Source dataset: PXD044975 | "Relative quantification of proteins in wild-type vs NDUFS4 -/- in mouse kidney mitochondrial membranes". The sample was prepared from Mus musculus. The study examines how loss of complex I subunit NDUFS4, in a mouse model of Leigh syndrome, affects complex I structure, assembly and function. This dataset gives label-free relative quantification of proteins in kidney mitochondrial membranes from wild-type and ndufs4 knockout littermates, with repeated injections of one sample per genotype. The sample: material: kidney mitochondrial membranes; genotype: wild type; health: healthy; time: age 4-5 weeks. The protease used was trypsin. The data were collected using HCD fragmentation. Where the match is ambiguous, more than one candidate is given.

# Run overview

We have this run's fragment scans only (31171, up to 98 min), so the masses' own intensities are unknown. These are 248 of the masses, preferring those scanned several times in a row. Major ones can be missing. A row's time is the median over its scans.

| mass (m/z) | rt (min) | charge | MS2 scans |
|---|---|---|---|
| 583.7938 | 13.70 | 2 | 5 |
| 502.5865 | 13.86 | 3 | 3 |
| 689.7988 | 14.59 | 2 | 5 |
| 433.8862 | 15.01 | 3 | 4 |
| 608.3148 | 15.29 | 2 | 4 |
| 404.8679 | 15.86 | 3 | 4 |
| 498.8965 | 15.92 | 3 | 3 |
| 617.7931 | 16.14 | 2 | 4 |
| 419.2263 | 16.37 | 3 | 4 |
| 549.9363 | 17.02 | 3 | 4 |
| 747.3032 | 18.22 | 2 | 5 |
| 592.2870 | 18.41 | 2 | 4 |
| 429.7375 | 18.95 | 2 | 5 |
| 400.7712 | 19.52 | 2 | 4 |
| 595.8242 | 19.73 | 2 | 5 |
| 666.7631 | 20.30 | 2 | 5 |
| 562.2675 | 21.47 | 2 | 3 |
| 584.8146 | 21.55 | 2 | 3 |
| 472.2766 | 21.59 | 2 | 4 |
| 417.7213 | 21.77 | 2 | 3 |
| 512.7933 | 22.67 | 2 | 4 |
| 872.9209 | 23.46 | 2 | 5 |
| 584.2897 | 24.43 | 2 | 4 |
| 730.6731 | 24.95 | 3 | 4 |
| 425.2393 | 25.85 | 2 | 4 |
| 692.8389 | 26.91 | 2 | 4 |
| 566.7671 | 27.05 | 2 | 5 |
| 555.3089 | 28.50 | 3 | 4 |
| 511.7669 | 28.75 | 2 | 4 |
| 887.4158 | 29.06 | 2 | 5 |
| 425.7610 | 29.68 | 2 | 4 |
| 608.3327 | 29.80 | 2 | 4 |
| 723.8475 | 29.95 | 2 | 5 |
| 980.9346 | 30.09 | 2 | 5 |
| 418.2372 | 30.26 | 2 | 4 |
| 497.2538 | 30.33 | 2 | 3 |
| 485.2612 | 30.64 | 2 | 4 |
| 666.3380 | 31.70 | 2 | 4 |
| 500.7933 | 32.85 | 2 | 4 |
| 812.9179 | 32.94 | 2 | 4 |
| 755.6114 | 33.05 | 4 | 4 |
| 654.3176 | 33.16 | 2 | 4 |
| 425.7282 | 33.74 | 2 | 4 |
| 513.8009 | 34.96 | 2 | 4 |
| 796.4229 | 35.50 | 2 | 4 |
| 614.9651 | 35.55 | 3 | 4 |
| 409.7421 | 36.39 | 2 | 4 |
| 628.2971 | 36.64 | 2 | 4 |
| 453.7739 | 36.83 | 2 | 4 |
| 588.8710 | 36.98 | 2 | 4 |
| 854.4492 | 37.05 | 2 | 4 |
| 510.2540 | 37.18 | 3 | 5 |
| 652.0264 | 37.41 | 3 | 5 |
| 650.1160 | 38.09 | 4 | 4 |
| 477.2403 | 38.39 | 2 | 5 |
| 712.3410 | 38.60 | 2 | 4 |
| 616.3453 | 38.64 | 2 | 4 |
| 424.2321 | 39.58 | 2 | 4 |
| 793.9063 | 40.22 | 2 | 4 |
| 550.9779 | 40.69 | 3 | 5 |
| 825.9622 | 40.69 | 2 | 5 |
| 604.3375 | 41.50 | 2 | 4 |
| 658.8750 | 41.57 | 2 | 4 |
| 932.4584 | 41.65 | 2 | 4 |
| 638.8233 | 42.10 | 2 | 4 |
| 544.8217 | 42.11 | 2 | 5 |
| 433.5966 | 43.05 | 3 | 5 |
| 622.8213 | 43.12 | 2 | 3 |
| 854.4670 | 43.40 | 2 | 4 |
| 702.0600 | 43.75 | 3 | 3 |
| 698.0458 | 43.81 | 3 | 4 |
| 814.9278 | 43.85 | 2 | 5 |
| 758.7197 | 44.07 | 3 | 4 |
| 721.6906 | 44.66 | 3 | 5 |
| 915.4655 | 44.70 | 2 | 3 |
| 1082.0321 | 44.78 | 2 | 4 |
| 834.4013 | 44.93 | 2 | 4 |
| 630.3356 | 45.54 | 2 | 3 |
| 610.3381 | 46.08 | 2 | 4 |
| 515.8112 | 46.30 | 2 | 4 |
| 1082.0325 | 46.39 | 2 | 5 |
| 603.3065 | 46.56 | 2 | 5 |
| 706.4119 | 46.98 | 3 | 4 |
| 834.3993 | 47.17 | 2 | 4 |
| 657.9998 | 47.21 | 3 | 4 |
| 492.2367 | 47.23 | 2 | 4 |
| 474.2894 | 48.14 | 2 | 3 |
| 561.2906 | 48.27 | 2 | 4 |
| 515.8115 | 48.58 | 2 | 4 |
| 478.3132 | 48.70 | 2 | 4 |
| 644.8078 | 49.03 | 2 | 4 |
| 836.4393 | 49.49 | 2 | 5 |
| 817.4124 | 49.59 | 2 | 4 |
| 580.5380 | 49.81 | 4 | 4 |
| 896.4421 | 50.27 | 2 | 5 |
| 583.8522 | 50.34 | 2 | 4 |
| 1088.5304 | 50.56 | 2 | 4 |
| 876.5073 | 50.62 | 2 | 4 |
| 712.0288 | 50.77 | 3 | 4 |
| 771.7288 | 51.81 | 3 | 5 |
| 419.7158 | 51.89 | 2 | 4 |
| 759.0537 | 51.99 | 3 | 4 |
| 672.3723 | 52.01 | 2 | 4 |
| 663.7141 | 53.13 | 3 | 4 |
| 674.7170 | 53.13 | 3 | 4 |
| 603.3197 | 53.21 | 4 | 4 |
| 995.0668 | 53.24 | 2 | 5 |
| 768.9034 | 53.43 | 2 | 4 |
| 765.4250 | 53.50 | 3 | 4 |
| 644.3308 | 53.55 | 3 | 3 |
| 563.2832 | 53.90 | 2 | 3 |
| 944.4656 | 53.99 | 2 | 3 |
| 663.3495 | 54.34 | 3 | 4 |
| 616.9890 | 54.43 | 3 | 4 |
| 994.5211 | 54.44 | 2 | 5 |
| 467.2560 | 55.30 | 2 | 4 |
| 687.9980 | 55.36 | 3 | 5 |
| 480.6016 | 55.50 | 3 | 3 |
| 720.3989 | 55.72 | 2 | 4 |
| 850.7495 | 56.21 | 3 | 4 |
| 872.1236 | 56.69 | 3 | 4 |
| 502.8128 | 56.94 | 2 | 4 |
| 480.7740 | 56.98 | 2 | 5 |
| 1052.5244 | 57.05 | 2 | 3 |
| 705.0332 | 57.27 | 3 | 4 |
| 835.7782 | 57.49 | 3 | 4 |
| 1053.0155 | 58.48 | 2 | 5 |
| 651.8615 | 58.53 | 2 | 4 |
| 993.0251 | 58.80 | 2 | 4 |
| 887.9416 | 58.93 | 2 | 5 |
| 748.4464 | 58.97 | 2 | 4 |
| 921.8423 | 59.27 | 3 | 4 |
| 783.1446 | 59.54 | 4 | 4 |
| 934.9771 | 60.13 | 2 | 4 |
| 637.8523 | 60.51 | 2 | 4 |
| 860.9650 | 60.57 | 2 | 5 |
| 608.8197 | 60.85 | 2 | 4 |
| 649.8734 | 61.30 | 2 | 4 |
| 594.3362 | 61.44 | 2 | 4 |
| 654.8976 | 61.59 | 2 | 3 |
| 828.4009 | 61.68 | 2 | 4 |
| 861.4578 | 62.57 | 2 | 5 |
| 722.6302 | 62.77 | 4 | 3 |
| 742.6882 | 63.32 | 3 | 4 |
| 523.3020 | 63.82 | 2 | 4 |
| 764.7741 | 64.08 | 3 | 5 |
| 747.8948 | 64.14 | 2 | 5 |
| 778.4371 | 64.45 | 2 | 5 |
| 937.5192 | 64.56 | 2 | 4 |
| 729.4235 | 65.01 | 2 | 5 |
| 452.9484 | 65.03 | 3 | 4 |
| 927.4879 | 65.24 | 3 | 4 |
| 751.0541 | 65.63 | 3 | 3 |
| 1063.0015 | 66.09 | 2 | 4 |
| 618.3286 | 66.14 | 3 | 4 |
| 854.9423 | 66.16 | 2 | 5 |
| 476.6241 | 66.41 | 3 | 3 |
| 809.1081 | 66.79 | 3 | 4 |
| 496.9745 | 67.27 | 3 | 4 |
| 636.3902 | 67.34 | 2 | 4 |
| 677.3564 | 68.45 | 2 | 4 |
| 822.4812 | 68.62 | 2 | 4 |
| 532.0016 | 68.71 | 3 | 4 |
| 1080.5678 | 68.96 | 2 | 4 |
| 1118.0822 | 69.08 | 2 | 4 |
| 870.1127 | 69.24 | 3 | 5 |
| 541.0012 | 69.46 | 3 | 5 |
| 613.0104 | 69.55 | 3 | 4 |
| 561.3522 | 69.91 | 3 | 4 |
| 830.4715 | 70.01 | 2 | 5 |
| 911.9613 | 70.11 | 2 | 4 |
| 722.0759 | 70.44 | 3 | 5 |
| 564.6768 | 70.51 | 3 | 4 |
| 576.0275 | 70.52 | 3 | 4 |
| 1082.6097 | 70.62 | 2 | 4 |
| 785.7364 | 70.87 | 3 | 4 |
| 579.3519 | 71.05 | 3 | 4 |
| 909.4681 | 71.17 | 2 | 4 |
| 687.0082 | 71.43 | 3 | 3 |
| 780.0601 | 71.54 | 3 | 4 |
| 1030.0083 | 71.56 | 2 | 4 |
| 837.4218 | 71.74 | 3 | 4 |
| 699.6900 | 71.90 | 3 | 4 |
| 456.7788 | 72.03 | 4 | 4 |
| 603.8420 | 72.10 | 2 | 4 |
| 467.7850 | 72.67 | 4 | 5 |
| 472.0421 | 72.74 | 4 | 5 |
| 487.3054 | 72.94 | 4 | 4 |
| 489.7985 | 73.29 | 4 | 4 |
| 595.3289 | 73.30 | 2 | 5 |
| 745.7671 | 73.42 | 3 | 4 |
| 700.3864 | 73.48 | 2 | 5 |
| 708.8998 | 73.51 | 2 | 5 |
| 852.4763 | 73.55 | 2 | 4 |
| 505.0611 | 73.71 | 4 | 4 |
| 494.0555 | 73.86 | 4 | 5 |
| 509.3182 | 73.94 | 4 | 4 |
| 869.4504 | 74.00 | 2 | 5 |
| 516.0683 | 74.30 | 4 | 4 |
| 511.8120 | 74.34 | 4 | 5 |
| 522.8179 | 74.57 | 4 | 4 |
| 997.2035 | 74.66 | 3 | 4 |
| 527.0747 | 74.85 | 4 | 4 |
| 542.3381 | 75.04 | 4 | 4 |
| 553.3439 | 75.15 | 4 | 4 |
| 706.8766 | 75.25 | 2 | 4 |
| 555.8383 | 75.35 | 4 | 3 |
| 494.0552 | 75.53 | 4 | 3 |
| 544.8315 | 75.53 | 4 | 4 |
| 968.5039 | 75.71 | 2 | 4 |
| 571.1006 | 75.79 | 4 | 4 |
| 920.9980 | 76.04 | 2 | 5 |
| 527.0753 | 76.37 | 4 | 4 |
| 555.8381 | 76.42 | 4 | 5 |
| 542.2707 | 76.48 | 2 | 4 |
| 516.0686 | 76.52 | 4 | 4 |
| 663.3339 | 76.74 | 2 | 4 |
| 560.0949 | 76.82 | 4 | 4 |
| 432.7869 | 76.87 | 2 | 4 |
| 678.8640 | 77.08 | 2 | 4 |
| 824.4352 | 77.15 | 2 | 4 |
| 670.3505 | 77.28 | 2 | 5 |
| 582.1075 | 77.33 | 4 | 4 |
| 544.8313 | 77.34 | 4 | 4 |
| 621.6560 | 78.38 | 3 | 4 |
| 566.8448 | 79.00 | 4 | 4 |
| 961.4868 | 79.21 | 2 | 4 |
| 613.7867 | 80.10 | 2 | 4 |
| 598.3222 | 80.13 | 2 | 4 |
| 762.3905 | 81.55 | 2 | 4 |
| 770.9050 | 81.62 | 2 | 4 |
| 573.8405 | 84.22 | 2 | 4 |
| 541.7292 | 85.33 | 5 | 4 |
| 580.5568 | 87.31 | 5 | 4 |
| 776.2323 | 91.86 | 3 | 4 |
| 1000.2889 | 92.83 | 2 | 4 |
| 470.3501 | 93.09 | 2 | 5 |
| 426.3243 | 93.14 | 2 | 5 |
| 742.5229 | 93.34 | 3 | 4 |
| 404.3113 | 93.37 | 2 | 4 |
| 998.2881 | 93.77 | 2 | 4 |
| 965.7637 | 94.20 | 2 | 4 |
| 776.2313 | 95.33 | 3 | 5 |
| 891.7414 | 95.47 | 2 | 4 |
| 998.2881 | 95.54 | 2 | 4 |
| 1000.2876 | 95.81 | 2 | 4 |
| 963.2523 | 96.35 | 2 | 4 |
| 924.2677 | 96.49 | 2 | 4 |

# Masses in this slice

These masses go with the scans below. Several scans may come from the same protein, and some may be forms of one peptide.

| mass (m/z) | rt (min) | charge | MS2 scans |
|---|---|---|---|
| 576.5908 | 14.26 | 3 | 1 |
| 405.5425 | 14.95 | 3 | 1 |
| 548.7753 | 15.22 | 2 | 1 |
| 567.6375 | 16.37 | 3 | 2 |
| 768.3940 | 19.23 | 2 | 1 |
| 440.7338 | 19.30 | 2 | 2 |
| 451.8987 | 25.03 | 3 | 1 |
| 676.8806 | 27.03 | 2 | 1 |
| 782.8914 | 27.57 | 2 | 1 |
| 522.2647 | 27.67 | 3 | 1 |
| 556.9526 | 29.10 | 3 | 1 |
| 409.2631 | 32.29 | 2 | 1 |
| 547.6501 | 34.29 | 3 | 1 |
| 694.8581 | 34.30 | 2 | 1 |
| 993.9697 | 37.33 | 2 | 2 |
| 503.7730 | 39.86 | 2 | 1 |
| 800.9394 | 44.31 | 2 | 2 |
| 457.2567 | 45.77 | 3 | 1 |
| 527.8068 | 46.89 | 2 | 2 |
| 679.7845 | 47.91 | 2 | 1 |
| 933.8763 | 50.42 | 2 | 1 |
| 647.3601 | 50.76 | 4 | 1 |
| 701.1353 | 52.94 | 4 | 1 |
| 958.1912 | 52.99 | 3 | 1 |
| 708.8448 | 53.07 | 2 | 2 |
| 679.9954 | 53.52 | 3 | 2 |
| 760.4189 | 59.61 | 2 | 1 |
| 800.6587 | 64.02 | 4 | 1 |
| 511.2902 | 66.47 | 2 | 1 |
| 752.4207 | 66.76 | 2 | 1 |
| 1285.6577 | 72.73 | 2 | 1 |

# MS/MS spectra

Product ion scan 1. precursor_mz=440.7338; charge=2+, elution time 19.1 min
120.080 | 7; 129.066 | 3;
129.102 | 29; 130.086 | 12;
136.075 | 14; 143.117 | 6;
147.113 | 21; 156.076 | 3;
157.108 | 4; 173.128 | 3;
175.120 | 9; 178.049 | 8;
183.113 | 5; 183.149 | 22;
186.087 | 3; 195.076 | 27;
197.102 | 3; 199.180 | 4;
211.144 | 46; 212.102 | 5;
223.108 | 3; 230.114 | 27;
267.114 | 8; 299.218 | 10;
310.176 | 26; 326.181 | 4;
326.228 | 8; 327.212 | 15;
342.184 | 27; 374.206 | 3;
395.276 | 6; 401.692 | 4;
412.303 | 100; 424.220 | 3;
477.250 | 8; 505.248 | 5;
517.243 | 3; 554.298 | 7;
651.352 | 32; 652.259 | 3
Matches: {"TQPLMYK": "very likely"}
Peak labels: 651.352 -> y5; 129.102 -> y1-H2O; 342.184 -> PLM internal; 230.114 -> b2; 310.176 -> y2; 147.113 -> y1; 136.075 -> imm. Y; 130.086 -> y1-NH3; 554.298 -> y4; 212.102 -> b2-H2O; 505.248 -> PLMY internal; 326.181 -> y5²⁺

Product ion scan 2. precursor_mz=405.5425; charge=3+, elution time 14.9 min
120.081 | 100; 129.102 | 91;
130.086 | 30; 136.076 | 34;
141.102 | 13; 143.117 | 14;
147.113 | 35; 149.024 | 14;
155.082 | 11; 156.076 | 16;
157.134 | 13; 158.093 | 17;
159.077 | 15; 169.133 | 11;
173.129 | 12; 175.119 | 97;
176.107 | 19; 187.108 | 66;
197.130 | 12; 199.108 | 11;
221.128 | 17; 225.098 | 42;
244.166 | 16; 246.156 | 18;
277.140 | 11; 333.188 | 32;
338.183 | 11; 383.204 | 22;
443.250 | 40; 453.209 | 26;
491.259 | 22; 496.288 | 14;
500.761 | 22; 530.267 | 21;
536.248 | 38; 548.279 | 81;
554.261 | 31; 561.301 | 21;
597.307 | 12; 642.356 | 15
Matches: {"HSIDTLGSASAR": "near certain"}
Peak labels: 175.119 -> y1; 548.279 -> y6; 225.098 -> b2; 443.250 -> IDTL internal; 536.248 -> b5-H2O; 333.188 -> y3; 554.261 -> b5; 453.209 -> b4; 491.259 -> y5; 530.267 -> y6-H2O; 246.156 -> y2; 158.093 -> y1-NH3; 338.183 -> b3

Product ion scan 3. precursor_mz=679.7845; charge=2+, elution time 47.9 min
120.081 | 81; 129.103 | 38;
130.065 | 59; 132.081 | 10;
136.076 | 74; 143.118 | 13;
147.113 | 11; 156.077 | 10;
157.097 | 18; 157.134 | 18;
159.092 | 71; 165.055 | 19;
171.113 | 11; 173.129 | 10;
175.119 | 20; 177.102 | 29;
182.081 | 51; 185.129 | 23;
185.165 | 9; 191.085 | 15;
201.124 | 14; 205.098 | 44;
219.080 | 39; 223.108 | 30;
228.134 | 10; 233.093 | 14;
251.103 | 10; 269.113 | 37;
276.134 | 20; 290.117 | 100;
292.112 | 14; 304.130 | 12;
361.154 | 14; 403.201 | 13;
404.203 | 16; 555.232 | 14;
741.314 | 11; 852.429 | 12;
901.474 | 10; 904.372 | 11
Matches: {"TMGHQWYWSY": "near certain"}
Peak labels: 290.117 -> b3; 136.076 -> imm. Y; 159.092 -> imm. W; 182.081 -> y1; 205.098 -> a2; 269.113 -> y2; 233.093 -> b2; 555.232 -> b5; 904.372 -> b7; 741.314 -> b6; 251.103 -> y2-H2O

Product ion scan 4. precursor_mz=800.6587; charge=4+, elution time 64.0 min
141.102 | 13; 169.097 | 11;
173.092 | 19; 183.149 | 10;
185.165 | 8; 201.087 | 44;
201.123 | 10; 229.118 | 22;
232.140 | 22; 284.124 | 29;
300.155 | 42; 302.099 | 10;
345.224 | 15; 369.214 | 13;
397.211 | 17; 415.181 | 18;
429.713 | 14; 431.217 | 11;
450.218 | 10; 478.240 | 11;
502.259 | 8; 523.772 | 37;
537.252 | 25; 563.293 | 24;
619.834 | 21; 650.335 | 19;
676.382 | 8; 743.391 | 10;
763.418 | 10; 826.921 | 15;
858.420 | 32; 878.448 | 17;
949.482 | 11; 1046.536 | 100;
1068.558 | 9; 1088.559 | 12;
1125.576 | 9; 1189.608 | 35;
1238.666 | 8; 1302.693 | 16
Matches: {"GHHVAQLDPLGILDADLDSSVPADIISSTDK": "near certain"}
Peak labels: 1046.536 -> y10; 300.155 -> LDA internal; 523.772 -> y10²⁺; 858.420 -> b8; 284.124 -> PAD internal; 537.252 -> y5; 563.293 -> b11²⁺; 229.118 -> LD internal; 619.834 -> b12²⁺; 173.092 -> y3-H2O²⁺; 650.335 -> y6; 415.181 -> LDAD internal; 878.448 -> y8; 826.921 -> b16²⁺; 429.713 -> b8²⁺; 141.102 -> PA-CO internal; 169.097 -> PA internal; 431.217 -> b4; 478.240 -> b9²⁺; 949.482 -> y9; 450.218 -> y4; 201.123 -> IS internal; 763.418 -> y7; 743.391 -> b7; 302.099 -> DAD internal; 1068.558 -> b10; 1125.576 -> b11; 1238.666 -> b12; 676.382 -> b13²⁺

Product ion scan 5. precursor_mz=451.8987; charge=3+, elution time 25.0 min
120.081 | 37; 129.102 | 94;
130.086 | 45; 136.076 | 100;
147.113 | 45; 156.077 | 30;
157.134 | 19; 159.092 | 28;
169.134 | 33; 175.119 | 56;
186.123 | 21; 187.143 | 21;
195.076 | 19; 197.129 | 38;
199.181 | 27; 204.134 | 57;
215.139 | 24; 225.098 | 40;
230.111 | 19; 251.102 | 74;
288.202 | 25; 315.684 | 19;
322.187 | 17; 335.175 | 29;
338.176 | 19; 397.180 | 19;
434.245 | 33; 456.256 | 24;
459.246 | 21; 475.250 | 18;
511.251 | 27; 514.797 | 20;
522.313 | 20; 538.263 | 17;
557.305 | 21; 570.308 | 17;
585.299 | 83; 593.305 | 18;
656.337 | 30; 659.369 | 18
Matches: {"SHLEAADPVVMGK": "near certain"}
Peak labels: 129.102 -> y1-H2O; 204.134 -> y2; 147.113 -> y1; 130.086 -> y1-NH3; 225.098 -> b2; 434.245 -> y4; 335.175 -> y3; 186.123 -> y2-H2O; 315.684 -> y6²⁺; 538.263 -> b5

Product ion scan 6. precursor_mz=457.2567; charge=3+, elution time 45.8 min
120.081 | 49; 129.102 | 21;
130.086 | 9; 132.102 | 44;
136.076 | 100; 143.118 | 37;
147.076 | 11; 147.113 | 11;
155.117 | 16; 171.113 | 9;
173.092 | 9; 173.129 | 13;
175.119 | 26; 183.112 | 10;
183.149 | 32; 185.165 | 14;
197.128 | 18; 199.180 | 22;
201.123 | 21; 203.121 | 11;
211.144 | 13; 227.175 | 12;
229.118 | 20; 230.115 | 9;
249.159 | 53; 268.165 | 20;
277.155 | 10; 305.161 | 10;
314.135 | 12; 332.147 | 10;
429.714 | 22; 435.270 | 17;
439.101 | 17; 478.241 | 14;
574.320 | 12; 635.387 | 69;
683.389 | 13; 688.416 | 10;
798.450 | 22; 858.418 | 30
Relative to scan 4, this peptide measures about 1829.86 Da lighter. The peaks in common include that scan's b8, b8²⁺ and b9²⁺.
Matches: {"GHHVAQLDPLGIL": "likely"}
Peak labels: 132.102 -> y1; 858.418 -> b8; 429.714 -> b8²⁺; 478.241 -> b9²⁺; 314.135 -> b3-H2O; 227.175 -> y2-H2O; 332.147 -> b3

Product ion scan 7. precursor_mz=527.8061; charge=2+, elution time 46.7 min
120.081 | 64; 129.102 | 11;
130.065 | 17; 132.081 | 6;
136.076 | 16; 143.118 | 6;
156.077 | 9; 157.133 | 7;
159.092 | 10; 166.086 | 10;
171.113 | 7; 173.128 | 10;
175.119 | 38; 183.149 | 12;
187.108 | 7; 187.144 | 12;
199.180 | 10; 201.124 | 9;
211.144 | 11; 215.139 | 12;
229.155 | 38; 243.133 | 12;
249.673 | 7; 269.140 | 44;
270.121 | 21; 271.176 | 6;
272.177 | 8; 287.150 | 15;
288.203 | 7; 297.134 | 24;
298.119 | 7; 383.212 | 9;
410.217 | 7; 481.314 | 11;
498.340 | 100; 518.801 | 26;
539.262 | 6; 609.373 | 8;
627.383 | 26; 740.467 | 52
Matches: {"QWLEPLLR": "near certain"}
Peak labels: 498.340 -> y4; 740.467 -> y6; 175.119 -> y1; 627.383 -> y5; 518.801 -> precursor-H2O²⁺; 297.134 -> b2-H2O; 287.150 -> a2; 183.149 -> PL-CO internal; 215.139 -> LE-CO internal; 243.133 -> LE internal; 211.144 -> PL internal; 481.314 -> y4-NH3; 159.092 -> imm. W; 609.373 -> y5-H2O; 249.673 -> y4²⁺; 298.119 -> b2-NH3; 288.203 -> y2; 410.217 -> b3-H2O; 539.262 -> b4-H2O; 271.176 -> y2-NH3

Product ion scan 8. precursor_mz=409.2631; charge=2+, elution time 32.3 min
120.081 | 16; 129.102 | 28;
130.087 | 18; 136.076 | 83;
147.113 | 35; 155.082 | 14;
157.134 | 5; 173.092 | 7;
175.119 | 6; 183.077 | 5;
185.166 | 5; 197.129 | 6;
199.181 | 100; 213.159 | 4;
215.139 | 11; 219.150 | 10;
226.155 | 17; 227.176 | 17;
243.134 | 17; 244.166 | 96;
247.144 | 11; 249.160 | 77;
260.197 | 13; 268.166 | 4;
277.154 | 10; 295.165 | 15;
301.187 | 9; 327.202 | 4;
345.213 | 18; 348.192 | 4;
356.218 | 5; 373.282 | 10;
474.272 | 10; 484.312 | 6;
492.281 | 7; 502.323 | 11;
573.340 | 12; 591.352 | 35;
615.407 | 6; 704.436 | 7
Matches: {"LIVFTPK": "near certain"}
Peak labels: 199.181 -> a2; 244.166 -> y2; 591.352 -> y5; 147.113 -> y1; 129.102 -> y1-H2O; 345.213 -> y3; 130.087 -> y1-NH3; 227.176 -> b2; 226.155 -> y2-H2O; 120.081 -> imm. F; 573.340 -> y5-H2O; 247.144 -> VF internal; 219.150 -> VF-CO internal; 474.272 -> y4-H2O; 492.281 -> y4; 704.436 -> y6; 185.166 -> IV-CO internal; 348.192 -> VFT internal; 213.159 -> IV internal; 327.202 -> y3-H2O

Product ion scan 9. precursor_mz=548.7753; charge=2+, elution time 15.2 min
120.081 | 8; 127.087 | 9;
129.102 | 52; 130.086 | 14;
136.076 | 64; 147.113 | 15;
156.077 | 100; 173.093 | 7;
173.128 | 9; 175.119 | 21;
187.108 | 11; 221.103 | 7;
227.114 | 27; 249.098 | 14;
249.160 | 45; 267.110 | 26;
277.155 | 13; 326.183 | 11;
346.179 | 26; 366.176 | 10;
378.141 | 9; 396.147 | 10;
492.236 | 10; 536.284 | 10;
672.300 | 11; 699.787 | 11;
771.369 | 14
Matches: {"LYEHEVVAH": "near certain"}
Peak labels: 156.077 -> y1; 136.076 -> imm. Y; 249.160 -> a2; 227.114 -> y2; 267.110 -> EH internal; 346.179 -> y6²⁺; 249.098 -> EH-H2O internal; 771.369 -> b6; 277.155 -> b2; 326.183 -> y3; 672.300 -> b5; 492.236 -> y8²⁺; 366.176 -> HEV internal; 536.284 -> y5-H2O

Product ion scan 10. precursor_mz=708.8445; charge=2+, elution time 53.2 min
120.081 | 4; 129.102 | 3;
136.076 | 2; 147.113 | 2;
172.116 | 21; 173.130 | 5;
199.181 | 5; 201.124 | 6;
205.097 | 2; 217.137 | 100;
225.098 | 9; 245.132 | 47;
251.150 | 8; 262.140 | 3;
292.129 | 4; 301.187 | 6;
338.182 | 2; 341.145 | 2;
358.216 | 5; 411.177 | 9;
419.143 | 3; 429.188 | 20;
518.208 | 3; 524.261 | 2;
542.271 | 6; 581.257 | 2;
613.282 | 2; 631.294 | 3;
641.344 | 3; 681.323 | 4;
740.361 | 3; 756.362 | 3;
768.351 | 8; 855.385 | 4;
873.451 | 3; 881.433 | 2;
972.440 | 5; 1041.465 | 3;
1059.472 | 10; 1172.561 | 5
Matches: {"MLISSEDVLHSW": "near certain"}
Peak labels: 217.137 -> a2; 245.132 -> b2; 429.188 -> y3; 1059.472 -> y9; 225.098 -> HS internal; 411.177 -> y3-H2O; 251.150 -> LH internal; 201.124 -> IS internal; 542.271 -> y4; 972.440 -> y8; 1172.561 -> y10; 358.216 -> b3; 173.130 -> IS-CO internal; 292.129 -> y2; 1041.465 -> y9-H2O; 419.143 -> SSED internal; 641.344 -> y5; 756.362 -> y6; 338.182 -> LHS internal; 205.097 -> y1; 524.261 -> y4-H2O

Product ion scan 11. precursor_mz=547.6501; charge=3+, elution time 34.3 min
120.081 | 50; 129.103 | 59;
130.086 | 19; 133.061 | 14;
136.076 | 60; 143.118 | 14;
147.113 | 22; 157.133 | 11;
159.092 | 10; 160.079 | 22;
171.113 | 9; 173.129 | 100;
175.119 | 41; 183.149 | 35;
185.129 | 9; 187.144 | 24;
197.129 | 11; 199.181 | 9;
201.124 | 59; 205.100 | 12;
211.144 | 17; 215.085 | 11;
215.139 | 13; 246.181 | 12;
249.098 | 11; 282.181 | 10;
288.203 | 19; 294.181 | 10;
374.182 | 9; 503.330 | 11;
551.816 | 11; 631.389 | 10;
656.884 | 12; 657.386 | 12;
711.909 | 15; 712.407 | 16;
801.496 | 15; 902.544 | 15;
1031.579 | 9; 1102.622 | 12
Matches: {"TVQPLAETGLQLSKR": "near certain"}
Peak labels: 173.129 -> a2; 201.124 -> b2; 175.119 -> y1; 712.407 -> y13-H2O²⁺ iso1; 902.544 -> y8; 711.909 -> y13-H2O²⁺; 801.496 -> y7; 657.386 -> y12²⁺ iso1; 1102.622 -> y10; 656.884 -> y12²⁺; 551.816 -> y10²⁺; 503.330 -> y4; 631.389 -> y5; 282.181 -> PLA internal; 1031.579 -> y9

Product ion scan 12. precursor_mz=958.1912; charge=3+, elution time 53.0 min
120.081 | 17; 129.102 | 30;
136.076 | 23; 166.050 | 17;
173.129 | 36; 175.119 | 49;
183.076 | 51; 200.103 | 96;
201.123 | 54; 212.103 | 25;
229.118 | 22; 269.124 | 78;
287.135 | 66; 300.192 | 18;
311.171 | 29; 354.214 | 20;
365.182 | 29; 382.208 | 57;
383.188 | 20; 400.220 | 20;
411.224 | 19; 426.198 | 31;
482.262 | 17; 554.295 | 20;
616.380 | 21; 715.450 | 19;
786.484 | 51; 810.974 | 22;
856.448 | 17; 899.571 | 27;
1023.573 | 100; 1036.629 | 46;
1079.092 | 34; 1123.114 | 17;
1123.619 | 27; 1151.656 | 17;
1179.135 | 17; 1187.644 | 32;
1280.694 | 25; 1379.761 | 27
Matches: {"AQSLVEAQPNVDKLVEDHLAVQSLIR": "near certain"}
Peak labels: 1023.573 -> y18²⁺; 200.103 -> b2; 269.124 -> b3-H2O; 287.135 -> b3; 382.208 -> b4-H2O; 201.123 -> SL internal; 786.484 -> y7; 183.076 -> b2-NH3; 175.119 -> y1; 1036.629 -> y9; 173.129 -> SL-CO internal; 1079.092 -> y19-NH3²⁺; 1187.644 -> y21²⁺; 426.198 -> EAQP internal; 311.171 -> PNV internal; 1379.761 -> y12; 899.571 -> y8; 1123.619 -> y20²⁺ iso1; 212.103 -> PN internal; 1280.694 -> y11; 229.118 -> VE internal; 810.974 -> y14²⁺; 616.380 -> y5; 383.188 -> b4-NH3; 554.295 -> PNVDK internal; 400.220 -> b4; 715.450 -> y6; 300.192 -> SLV internal; 1123.114 -> y20²⁺; 1179.135 -> y21-NH3²⁺; 482.262 -> b5-NH3; 1151.656 -> y10

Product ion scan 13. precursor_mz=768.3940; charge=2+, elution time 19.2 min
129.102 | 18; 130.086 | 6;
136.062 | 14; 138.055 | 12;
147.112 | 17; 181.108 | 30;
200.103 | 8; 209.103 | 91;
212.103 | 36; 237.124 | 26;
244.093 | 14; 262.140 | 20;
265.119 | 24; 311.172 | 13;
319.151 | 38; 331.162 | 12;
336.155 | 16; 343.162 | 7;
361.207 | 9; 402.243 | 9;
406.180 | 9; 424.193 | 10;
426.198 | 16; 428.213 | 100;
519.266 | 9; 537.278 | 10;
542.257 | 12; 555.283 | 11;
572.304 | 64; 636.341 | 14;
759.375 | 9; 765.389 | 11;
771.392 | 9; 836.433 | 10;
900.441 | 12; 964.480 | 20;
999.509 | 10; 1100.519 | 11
Matches: {"HAQSLVEAQPNVDK": "near certain"}
Peak labels: 428.213 -> VEAQ internal; 209.103 -> b2; 572.304 -> y5; 319.151 -> b3-H2O; 212.103 -> PN internal; 181.108 -> a2; 964.480 -> b9; 262.140 -> y2; 129.102 -> y1-H2O; 147.112 -> y1; 426.198 -> EAQP internal; 636.341 -> b6; 311.172 -> PNV internal; 900.441 -> y8; 765.389 -> b7; 999.509 -> y9; 836.433 -> b8; 537.278 -> b5; 424.193 -> b4; 406.180 -> b4-H2O; 361.207 -> y3; 519.266 -> b5-H2O; 771.392 -> y7; 200.103 -> AQ internal; 130.086 -> y1-NH3

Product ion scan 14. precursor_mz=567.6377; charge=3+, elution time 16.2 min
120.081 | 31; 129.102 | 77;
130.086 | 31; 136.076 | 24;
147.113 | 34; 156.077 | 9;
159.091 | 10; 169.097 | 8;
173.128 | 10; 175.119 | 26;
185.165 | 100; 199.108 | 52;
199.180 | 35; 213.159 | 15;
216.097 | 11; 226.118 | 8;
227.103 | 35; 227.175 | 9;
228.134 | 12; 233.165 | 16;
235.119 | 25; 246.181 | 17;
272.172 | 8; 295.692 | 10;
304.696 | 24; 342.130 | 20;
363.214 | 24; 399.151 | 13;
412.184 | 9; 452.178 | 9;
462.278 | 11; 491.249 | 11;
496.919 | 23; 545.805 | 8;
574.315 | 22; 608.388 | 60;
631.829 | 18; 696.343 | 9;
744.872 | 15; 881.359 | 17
Matches: {"VIPEN[+0.9840]GPAAQDPHKVK": "near certain"}
Peak labels: 185.165 -> a2; 129.102 -> y1-H2O; 608.388 -> y5; 147.113 -> y1; 130.086 -> y1-NH3; 363.214 -> PHK internal; 304.696 -> y5²⁺; 496.919 -> y14³⁺; 574.315 -> y11²⁺; 342.130 -> PEN[+0.9840] internal; 631.829 -> y12²⁺; 246.181 -> y2; 744.872 -> y14²⁺; 213.159 -> b2; 399.151 -> PEN[+0.9840]G internal; 462.278 -> PHKV internal; 412.184 -> AQDP internal; 696.343 -> y13²⁺; 545.805 -> y10²⁺; 226.118 -> GPA internal

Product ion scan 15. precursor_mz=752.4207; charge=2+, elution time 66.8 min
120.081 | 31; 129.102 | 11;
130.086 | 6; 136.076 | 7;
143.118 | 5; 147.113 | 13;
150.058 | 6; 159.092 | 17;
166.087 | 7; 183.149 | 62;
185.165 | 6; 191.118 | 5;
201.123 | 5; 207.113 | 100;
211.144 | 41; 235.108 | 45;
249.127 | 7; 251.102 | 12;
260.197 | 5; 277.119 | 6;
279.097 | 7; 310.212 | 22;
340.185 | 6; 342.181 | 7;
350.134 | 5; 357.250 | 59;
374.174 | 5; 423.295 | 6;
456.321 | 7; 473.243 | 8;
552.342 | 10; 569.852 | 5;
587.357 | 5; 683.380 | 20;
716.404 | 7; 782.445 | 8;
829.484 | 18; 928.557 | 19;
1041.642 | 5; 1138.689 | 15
Matches: {"SFMPIVLEMVPLK": "near certain"}
Peak labels: 207.113 -> a2; 183.149 -> PI-CO internal; 357.250 -> y3; 235.108 -> b2; 211.144 -> PI internal; 120.081 -> imm. F; 310.212 -> PIV internal; 683.380 -> PIVLEM internal; 928.557 -> y8; 829.484 -> y7; 1138.689 -> y10; 147.113 -> y1; 129.102 -> y1-H2O; 552.342 -> PIVLE internal; 473.243 -> VLEM internal; 716.404 -> y6; 456.321 -> y4; 130.086 -> y1-NH3; 423.295 -> PIVL internal; 1041.642 -> y9; 569.852 -> y10²⁺; 260.197 -> y2; 374.174 -> LEM internal; 587.357 -> y5

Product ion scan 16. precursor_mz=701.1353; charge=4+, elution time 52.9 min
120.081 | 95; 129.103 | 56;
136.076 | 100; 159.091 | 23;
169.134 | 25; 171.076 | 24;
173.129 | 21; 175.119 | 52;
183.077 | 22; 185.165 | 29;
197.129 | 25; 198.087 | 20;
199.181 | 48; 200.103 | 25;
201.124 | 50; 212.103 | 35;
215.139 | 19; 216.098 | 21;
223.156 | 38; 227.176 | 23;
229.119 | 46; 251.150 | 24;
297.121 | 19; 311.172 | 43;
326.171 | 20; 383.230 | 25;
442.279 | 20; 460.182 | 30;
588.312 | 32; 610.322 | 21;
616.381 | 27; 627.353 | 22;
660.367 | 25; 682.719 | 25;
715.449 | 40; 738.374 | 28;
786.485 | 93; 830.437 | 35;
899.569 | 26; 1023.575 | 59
Compared with scan 12, this peptide measures about 71.04 Da lighter. Shared peaks include that scan's y1, y5, y6, y7, y8 and y18²⁺. Moved by the same mass: scan 12's b3 to 216.098 (b2 here).
Matches: {"QSLVEAQPNVDKLVEDHLAVQSLIR": "very likely"}
Peak labels: 786.485 -> y7; 1023.575 -> y18²⁺; 175.119 -> y1; 311.172 -> b3-H2O; 715.449 -> y6; 738.374 -> b7-H2O; 616.381 -> y5; 899.569 -> y8; 682.719 -> y18³⁺; 610.322 -> b6-H2O; 216.098 -> b2; 198.087 -> b2-H2O

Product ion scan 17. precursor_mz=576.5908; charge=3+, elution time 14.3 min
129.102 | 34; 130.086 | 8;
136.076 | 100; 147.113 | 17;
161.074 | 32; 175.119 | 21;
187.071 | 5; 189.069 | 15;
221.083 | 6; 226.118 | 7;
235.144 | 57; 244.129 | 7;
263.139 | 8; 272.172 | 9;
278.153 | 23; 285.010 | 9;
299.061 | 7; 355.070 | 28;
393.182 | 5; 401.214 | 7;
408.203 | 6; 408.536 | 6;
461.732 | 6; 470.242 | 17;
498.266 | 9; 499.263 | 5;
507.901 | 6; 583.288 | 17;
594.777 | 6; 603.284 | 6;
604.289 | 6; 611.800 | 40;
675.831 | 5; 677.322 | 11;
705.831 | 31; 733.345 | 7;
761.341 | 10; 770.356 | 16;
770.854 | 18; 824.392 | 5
Matches: {"GMEGMGPEHSSARPER": "near certain"}
Peak labels: 611.800 -> y11²⁺; 161.074 -> a2; 705.831 -> y13²⁺; 175.119 -> y1; 770.854 -> y14²⁺ iso1; 470.242 -> y8²⁺; 583.288 -> y10²⁺; 770.356 -> y14²⁺; 189.069 -> b2; 677.322 -> y12²⁺; 761.341 -> y14-H2O²⁺; 401.214 -> y3; 461.732 -> y8-NH3²⁺; 603.284 -> y11-NH3²⁺

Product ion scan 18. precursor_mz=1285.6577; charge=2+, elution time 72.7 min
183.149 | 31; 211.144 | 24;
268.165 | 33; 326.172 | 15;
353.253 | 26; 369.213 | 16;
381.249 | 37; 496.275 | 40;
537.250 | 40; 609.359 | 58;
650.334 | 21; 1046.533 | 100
Relative to scan 4, this peptide measures about 629.30 Da lighter. Shared peaks include that scan's y5, y6 and y10. Moved by the same mass: scan 4's b11 to 496.275 (b5 here), b12 to 609.359 (b6 here).
Matches: {"LDPLGILDADLDSSVPADIISSTDK": "very likely"}
Peak labels: 1046.533 -> y10; 609.359 -> b6; 496.275 -> b5; 537.250 -> y5; 381.249 -> PLGI internal; 268.165 -> PLG internal; 183.149 -> PL-CO internal; 211.144 -> PL internal; 650.334 -> y6; 326.172 -> b3

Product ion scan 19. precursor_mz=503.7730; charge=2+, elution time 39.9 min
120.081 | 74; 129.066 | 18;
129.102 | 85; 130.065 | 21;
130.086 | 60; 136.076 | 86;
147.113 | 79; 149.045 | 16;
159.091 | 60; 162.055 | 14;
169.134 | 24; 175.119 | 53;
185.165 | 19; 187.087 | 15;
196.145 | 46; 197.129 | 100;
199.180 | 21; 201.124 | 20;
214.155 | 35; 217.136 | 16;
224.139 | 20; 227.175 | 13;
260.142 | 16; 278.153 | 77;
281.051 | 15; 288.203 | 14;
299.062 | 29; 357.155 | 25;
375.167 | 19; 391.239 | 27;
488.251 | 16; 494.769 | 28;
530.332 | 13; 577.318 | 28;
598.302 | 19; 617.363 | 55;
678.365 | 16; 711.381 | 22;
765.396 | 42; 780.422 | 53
Matches: {"QLSTWLMK": "near certain"}
Peak labels: 129.102 -> y1-H2O; 147.113 -> y1; 278.153 -> y2; 130.086 -> y1-NH3; 159.091 -> imm. W; 765.396 -> y6; 214.155 -> a2; 577.318 -> y4; 494.769 -> precursor-H2O²⁺; 391.239 -> y3; 357.155 -> STW-H2O internal; 711.381 -> b6-H2O; 224.139 -> b2-H2O; 375.167 -> STW internal; 598.302 -> b5-H2O; 488.251 -> LSTW internal; 678.365 -> y5; 260.142 -> y2-H2O

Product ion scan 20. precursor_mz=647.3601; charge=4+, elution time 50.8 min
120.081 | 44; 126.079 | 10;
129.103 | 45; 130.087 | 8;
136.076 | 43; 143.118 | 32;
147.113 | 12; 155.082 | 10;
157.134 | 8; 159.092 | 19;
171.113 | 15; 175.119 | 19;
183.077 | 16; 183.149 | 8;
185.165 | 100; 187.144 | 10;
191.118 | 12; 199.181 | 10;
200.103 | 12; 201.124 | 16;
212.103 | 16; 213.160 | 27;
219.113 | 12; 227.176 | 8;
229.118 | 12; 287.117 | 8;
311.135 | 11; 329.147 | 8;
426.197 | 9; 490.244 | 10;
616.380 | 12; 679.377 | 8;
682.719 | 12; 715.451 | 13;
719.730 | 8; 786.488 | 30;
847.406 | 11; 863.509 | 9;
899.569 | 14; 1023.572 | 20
Against scan 16, the neutral mass is about 215.10 Da lighter. The peaks in common include scan 16's y1, y5, y6, y7, y8, y18²⁺ and y18³⁺.
Matches: {"LVEAQPNVDKLVEDHLAVQSLIR": "very likely"}
Peak labels: 185.165 -> a2; 786.488 -> y7; 213.160 -> b2; 1023.572 -> y18²⁺; 175.119 -> y1; 899.569 -> y8; 715.451 -> y6; 616.380 -> y5; 682.719 -> y18³⁺; 311.135 -> EAQ-H2O internal; 426.197 -> EAQP internal; 329.147 -> EAQ internal

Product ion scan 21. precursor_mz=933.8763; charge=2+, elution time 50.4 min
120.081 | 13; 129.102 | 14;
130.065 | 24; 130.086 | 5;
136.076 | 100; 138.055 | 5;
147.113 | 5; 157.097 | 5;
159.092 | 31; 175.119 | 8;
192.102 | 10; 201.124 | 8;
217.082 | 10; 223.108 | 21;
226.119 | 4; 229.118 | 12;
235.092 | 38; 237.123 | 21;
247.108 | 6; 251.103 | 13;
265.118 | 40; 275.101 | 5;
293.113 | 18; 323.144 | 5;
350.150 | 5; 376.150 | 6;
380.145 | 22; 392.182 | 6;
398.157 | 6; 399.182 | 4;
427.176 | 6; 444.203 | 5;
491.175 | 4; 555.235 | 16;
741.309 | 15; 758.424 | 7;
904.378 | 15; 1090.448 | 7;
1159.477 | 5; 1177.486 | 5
Against scan 3, this peptide measures about 508.18 Da heavier. The peaks in common include scan 3's b5, b6 and b7.
Matches: {"TMGHQWYWSYEYTD": "near certain"}
Peak labels: 136.076 -> imm. Y; 265.118 -> YT internal; 235.092 -> y2; 159.092 -> imm. W; 380.145 -> y3-H2O; 223.108 -> SY-CO internal; 237.123 -> YT-CO internal; 293.113 -> YE internal; 555.235 -> b5; 904.378 -> b7; 741.309 -> b6; 251.103 -> SY internal; 217.082 -> y2-H2O; 1090.448 -> b8; 398.157 -> y3; 247.108 -> YT-H2O internal; 427.176 -> b4; 1159.477 -> b9-H2O; 1177.486 -> b9; 323.144 -> GHQ internal; 275.101 -> YE-H2O internal; 350.150 -> WY internal; 399.182 -> a4

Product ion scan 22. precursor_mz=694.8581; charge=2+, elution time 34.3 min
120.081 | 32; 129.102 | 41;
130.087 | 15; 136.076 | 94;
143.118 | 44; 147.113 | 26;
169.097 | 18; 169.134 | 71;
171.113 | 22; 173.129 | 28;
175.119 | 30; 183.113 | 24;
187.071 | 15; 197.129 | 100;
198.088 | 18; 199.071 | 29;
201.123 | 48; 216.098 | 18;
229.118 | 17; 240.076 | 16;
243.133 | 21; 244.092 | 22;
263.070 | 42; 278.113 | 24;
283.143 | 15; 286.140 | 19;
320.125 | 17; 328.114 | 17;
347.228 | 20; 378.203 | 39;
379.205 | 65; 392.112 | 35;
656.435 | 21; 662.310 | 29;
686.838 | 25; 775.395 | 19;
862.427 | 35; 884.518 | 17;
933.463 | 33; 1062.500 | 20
Matches: {"M[+15.9949]DEINNPVLTVK": "very likely"}
Peak labels: 263.070 -> b2; 129.102 -> y1-H2O; 392.112 -> b3; 199.071 -> b2-CH4SO; 147.113 -> y1; 656.435 -> y6; 347.228 -> y3; 884.518 -> y8; 328.114 -> b3-CH4SO; 130.087 -> y1-NH3

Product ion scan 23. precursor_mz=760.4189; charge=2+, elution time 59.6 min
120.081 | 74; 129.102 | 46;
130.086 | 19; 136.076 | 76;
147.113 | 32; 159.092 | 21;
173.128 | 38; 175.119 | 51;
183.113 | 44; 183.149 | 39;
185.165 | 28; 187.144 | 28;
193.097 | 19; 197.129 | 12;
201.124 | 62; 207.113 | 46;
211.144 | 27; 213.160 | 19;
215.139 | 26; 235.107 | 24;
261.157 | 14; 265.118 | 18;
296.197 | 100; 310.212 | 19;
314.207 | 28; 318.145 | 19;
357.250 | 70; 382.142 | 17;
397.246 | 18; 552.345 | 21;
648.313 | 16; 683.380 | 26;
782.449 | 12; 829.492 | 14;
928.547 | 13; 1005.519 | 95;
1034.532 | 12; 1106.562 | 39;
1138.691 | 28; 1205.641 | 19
Relative to scan 15, the neutral mass is about 16.00 Da heavier. Recurring here: that scan's b2, y1, y3, y7, y8 and y10.
Matches: {"SFM[+15.9949]PIVLEMVPLK": "near certain"}
Peak labels: 120.081 -> imm. F; 357.250 -> y3; 207.113 -> a2; 129.102 -> y1-H2O; 147.113 -> y1; 1138.691 -> y10; 683.380 -> PIVLEM internal; 235.107 -> b2; 310.212 -> PIV internal; 130.086 -> y1-NH3; 318.145 -> b3-CH4SO; 382.142 -> b3; 829.492 -> y7; 928.547 -> y8

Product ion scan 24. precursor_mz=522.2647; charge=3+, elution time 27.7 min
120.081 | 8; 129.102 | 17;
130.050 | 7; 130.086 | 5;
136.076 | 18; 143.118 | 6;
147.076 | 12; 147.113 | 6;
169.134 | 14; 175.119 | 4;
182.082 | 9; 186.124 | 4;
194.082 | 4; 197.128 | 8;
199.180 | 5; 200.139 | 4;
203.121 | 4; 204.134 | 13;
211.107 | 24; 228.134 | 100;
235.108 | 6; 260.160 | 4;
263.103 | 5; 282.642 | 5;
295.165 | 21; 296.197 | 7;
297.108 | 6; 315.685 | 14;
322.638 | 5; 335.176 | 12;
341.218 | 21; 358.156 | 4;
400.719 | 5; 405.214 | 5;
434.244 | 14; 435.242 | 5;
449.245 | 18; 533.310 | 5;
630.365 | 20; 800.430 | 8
Against scan 5, the neutral mass is about 211.10 Da heavier. The peaks in common include scan 5's y1, y2, y3, y4 and y6²⁺.
Matches: {"NPSHLEAADPVVMGK": "very likely"}
Peak labels: 630.365 -> y6; 129.102 -> y1-H2O; 434.244 -> y4; 315.685 -> y6²⁺; 204.134 -> y2; 335.176 -> y3; 147.113 -> y1; 533.310 -> y5; 130.086 -> y1-NH3; 186.124 -> y2-H2O

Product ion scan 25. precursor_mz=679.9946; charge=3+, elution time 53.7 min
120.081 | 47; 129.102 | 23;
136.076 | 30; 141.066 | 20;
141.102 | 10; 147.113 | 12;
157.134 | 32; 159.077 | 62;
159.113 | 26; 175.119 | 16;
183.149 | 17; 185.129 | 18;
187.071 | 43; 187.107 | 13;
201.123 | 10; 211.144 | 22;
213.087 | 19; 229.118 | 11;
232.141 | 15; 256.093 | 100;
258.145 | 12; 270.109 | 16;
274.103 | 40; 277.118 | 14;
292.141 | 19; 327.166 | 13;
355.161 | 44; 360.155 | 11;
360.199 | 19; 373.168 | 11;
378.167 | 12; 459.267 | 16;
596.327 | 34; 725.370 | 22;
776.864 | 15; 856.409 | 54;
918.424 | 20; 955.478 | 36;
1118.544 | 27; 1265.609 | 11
Matches: {"DASVIGTEFYVMEHVQGR": "near certain"}
Peak labels: 256.093 -> b3-H2O; 159.077 -> a2; 856.409 -> y7; 120.081 -> imm. F; 355.161 -> b4-H2O; 187.071 -> b2; 274.103 -> b3; 955.478 -> y8; 596.327 -> y5; 136.076 -> imm. Y; 1118.544 -> y9; 159.113 -> SV-CO internal; 725.370 -> y6; 360.199 -> y3; 459.267 -> y4; 175.119 -> y1; 232.141 -> y2; 776.864 -> y13²⁺; 277.118 -> EF internal; 187.107 -> SV internal; 378.167 -> TEF internal; 258.145 -> ASV internal; 1265.609 -> y10; 360.155 -> TEF-H2O internal; 373.168 -> b4

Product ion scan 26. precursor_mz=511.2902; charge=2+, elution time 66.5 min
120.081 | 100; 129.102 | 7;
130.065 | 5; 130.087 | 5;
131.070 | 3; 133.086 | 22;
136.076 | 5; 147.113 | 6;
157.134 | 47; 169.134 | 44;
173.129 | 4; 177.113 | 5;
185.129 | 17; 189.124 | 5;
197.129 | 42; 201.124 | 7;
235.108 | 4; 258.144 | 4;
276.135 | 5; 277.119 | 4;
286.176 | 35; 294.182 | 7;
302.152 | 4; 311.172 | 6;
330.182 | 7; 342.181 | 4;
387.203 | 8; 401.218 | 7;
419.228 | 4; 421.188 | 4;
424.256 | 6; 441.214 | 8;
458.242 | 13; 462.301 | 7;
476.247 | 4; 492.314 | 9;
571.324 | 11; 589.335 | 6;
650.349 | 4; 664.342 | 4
Matches: {"ALFSIGFPVA": "near certain"}
Peak labels: 120.081 -> imm. F; 157.134 -> a2; 169.134 -> PV-CO internal; 197.129 -> PV internal; 286.176 -> y3; 185.129 -> b2; 571.324 -> b6-H2O; 401.218 -> b4-H2O; 201.124 -> SI internal; 589.335 -> b6; 189.124 -> y2; 235.108 -> FS internal; 302.152 -> GFP internal; 419.228 -> b4; 258.144 -> SIG internal; 173.129 -> SI-CO internal

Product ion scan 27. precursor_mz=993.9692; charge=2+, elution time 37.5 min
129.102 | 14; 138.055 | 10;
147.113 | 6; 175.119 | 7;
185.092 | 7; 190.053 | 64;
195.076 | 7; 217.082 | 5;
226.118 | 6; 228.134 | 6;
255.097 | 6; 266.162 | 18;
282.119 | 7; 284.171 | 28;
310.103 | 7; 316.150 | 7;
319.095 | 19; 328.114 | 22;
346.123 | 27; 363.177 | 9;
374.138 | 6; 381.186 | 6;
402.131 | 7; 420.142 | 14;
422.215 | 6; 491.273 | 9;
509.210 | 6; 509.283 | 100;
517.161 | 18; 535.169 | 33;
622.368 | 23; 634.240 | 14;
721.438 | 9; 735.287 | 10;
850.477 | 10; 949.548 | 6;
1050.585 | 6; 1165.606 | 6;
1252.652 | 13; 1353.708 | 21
Matches: {"[+42.0106]-M[+15.9949]ETDVTSDTVEVLPQHK": "near certain"}
Peak labels: 509.283 -> y4; 190.053 -> b1; 535.169 -> b4; 284.171 -> y2; 346.123 -> ETD internal; 622.368 -> y5; 328.114 -> ETD-H2O internal; 1353.708 -> y12; 319.095 -> b2; 266.162 -> y2-H2O; 517.161 -> b4-H2O; 634.240 -> b5; 129.102 -> y1-H2O; 420.142 -> b3; 1252.652 -> y11; 850.477 -> y7; 735.287 -> b6; 721.438 -> y6; 491.273 -> y4-H2O; 363.177 -> PQH internal; 402.131 -> b3-H2O; 316.150 -> TDV internal; 226.118 -> PQ internal; 1050.585 -> y9; 147.113 -> y1; 949.548 -> y8; 255.097 -> b2-CH4SO; 217.082 -> TD internal

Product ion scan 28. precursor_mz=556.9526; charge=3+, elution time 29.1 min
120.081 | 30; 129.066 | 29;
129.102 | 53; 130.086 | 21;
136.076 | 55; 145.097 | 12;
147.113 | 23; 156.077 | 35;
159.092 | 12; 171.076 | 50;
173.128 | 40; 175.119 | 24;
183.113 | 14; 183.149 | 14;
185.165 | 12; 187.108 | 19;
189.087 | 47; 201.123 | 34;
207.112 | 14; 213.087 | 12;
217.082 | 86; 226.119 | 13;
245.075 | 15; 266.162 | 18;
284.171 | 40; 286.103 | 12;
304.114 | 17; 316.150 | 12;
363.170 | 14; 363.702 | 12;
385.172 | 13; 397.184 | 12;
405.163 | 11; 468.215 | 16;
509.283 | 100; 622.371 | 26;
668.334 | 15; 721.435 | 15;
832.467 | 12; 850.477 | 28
Compared with scan 27, the neutral mass is about 318.09 Da lighter. The peaks in common include scan 27's y1, y2, y4, y5, y6 and y7. Moved by the same mass: scan 27's b4 to 217.082 (b2 here), b5 to 316.150 (b3 here).
Matches: {"TDVTSDTVEVLPQHK": "near certain"}
Peak labels: 509.283 -> y4; 217.082 -> b2; 129.102 -> y1-H2O; 189.087 -> a2; 284.171 -> y2; 850.477 -> y7; 622.371 -> y5; 147.113 -> y1; 130.086 -> y1-NH3; 266.162 -> y2-H2O; 304.114 -> TSD internal; 721.435 -> y6; 286.103 -> TSD-H2O internal; 832.467 -> y7-H2O; 316.150 -> b3; 405.163 -> TSDT internal

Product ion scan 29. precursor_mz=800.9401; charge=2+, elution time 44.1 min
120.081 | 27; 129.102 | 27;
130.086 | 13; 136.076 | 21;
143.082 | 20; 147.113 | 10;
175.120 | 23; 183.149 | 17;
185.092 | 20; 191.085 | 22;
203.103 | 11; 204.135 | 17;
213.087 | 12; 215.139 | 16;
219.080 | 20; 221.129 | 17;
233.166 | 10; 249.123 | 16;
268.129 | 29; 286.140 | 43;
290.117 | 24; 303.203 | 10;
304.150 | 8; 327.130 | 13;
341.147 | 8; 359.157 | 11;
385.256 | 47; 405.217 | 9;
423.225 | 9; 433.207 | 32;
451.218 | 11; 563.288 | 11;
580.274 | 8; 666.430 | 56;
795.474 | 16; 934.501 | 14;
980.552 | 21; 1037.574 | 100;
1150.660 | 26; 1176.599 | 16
Matches: {"TTTFIGGQEPALPLR": "near certain"}
Peak labels: 1037.574 -> y10; 666.430 -> y6; 385.256 -> y3; 286.140 -> b3-H2O; 433.207 -> b4-H2O; 120.081 -> imm. F; 1150.660 -> y11; 175.120 -> y1; 980.552 -> y9; 185.092 -> b2-H2O; 221.129 -> TF-CO internal; 249.123 -> TF internal; 795.474 -> y7; 203.103 -> b2; 451.218 -> b4; 423.225 -> a4; 304.150 -> b3

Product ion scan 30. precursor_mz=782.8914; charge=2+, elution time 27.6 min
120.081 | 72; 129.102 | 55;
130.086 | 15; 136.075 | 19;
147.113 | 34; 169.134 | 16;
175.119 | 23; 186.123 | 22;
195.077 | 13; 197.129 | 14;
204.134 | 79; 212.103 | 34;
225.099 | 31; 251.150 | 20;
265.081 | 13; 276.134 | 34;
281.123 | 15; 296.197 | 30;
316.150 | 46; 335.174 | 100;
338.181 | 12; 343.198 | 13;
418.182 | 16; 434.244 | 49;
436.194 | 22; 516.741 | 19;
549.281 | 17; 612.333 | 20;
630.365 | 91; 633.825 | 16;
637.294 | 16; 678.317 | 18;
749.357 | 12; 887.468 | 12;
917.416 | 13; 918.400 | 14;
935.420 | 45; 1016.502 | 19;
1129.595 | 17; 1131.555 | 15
The same neutral mass as scan 24, at another charge and at about the same time. The peaks in common include that scan's y1, y2, y3, y4 and y6.
Matches: {"NPSHLEAADPVVMGK": "near certain"}
Peak labels: 335.174 -> y3; 630.365 -> y6; 204.134 -> y2; 129.102 -> y1-H2O; 434.244 -> y4; 935.420 -> b9; 212.103 -> b2; 147.113 -> y1; 225.099 -> SH internal; 296.197 -> PVV internal; 436.194 -> b4; 186.123 -> y2-H2O; 251.150 -> HL internal; 516.741 -> b10²⁺; 1016.502 -> y10; 678.317 -> b6; 549.281 -> b5; 1129.595 -> y11; 169.134 -> PV-CO internal; 633.825 -> y12²⁺; 418.182 -> b4-H2O; 1131.555 -> b11; 281.123 -> b3-H2O; 130.086 -> y1-NH3; 918.400 -> b9-NH3; 197.129 -> PV internal; 195.077 -> b2-NH3; 917.416 -> b9-H2O; 749.357 -> b7; 887.468 -> y9; 338.181 -> SHL internal

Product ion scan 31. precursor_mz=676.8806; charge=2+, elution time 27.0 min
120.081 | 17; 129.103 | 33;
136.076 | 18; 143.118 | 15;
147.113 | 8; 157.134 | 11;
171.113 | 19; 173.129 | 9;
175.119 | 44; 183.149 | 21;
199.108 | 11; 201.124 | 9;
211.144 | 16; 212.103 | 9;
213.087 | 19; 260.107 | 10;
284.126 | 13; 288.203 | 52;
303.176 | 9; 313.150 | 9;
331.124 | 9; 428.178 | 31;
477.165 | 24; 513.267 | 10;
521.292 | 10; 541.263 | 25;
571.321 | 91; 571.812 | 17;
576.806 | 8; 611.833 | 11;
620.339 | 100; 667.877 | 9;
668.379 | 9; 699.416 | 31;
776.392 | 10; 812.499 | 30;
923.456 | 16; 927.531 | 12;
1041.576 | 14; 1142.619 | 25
Matches: {"IPTNDLKPGELR": "near certain"}
Peak labels: 620.339 -> y11²⁺; 571.321 -> y5; 288.203 -> y2; 175.119 -> y1; 699.416 -> y6; 428.178 -> PTND internal; 812.499 -> y7; 541.263 -> b5; 1142.619 -> y10; 183.149 -> a2; 171.113 -> PT-CO internal; 571.812 -> y10²⁺; 211.144 -> b2; 1041.576 -> y9; 284.126 -> PGE internal; 927.531 -> y8; 199.108 -> PT internal; 521.292 -> y9²⁺; 513.267 -> a5; 668.379 -> precursor-H2O²⁺ iso1; 331.124 -> TND internal; 313.150 -> PTN internal; 667.877 -> precursor-H2O²⁺

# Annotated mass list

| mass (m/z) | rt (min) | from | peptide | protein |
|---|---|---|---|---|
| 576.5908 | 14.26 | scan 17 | GMEGMGPEHSSARPER | Ogdh |
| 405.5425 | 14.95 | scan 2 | HSIDTLGSASAR | Acad11 |
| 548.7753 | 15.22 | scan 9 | LYEHEVVAH | Acad11 |
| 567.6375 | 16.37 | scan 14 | VIPEN[+0.9840]GPAAQDPHKVK | Ogdh |
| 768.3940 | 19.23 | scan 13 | HAQSLVEAQPNVDK | Ogdh |
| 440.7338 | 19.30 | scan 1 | TQPLMYK | Ogdh |
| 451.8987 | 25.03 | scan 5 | SHLEAADPVVMGK | Ogdh |
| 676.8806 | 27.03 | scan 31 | IPTNDLKPGELR | Mtco2 |
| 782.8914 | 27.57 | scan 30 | NPSHLEAADPVVMGK | Ogdh |
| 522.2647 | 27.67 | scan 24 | NPSHLEAADPVVMGK | Ogdh |
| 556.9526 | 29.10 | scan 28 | TDVTSDTVEVLPQHK | Acad11 |
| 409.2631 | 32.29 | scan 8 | LIVFTPK | Ogdh |
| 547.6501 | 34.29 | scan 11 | TVQPLAETGLQLSKR | Acad11 |
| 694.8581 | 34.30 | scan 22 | M[+15.9949]DEINNPVLTVK | Mtco2 |
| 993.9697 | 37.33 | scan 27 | [+42.0106]-M[+15.9949]ETDVTSDTVEVLPQHK | Acad11 |
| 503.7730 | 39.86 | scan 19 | QLSTWLMK | Acad11 |
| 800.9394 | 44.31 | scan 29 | TTTFIGGQEPALPLR | Ogdh |
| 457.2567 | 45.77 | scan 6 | GHHVAQLDPLGIL (uncertain) | Ogdh, if the peptide is right |
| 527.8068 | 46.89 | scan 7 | QWLEPLLR | Acad11 |
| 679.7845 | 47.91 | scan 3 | TMGHQWYWSY | Mtco2 |
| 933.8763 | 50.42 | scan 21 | TMGHQWYWSYEYTD | Mtco2 |
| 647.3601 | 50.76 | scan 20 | LVEAQPNVDKLVEDHLAVQSLIR | Ogdh |
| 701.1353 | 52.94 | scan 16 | QSLVEAQPNVDKLVEDHLAVQSLIR | Ogdh |
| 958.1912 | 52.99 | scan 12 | AQSLVEAQPNVDKLVEDHLAVQSLIR | Ogdh |
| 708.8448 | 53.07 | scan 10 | MLISSEDVLHSW | Mtco2 |
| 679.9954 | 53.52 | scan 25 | DASVIGTEFYVMEHVQGR | Acad11 |
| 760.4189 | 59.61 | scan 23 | SFM[+15.9949]PIVLEMVPLK | Mtco2 |
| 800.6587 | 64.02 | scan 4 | GHHVAQLDPLGILDADLDSSVPADIISSTDK | Ogdh |
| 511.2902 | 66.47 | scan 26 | ALFSIGFPVA | Acad11 |
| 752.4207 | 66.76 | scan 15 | SFMPIVLEMVPLK | Mtco2 |
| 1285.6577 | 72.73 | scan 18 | LDPLGILDADLDSSVPADIISSTDK | Ogdh |

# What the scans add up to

- Scans 1, 4, 5, 8, 12, 13, 14, 16, 17, 18, 20, 24, 29 and 30: 13 peptides of 2-oxoglutarate dehydrogenase complex component E1 (Ogdh, Q60597). These scans cover residues 109-135, 141-171, 190-204, 373-387, 522-528, 782-797, 854-860 and 884-899 of its 1023 residues. Scan 6 may belong here too.
- Scans 2, 7, 9, 11, 19, 25, 26, 27 and 28: 9 peptides of Acyl-CoA dehydrogenase family member 11 (Acad11, Q80XL6). These scans cover residues 1-17, 91-100, 108-125, 198-205, 342-356, 489-496, 663-671 and 692-703 of its 779 residues.
- Scans 3, 10, 15, 21, 22, 23 and 31: 6 peptides of Cytochrome c oxidase subunit 2 (Mtco2, P00405). These scans cover residues 87-112, 123-134, 152-163 and 205-217 of its 227 residues.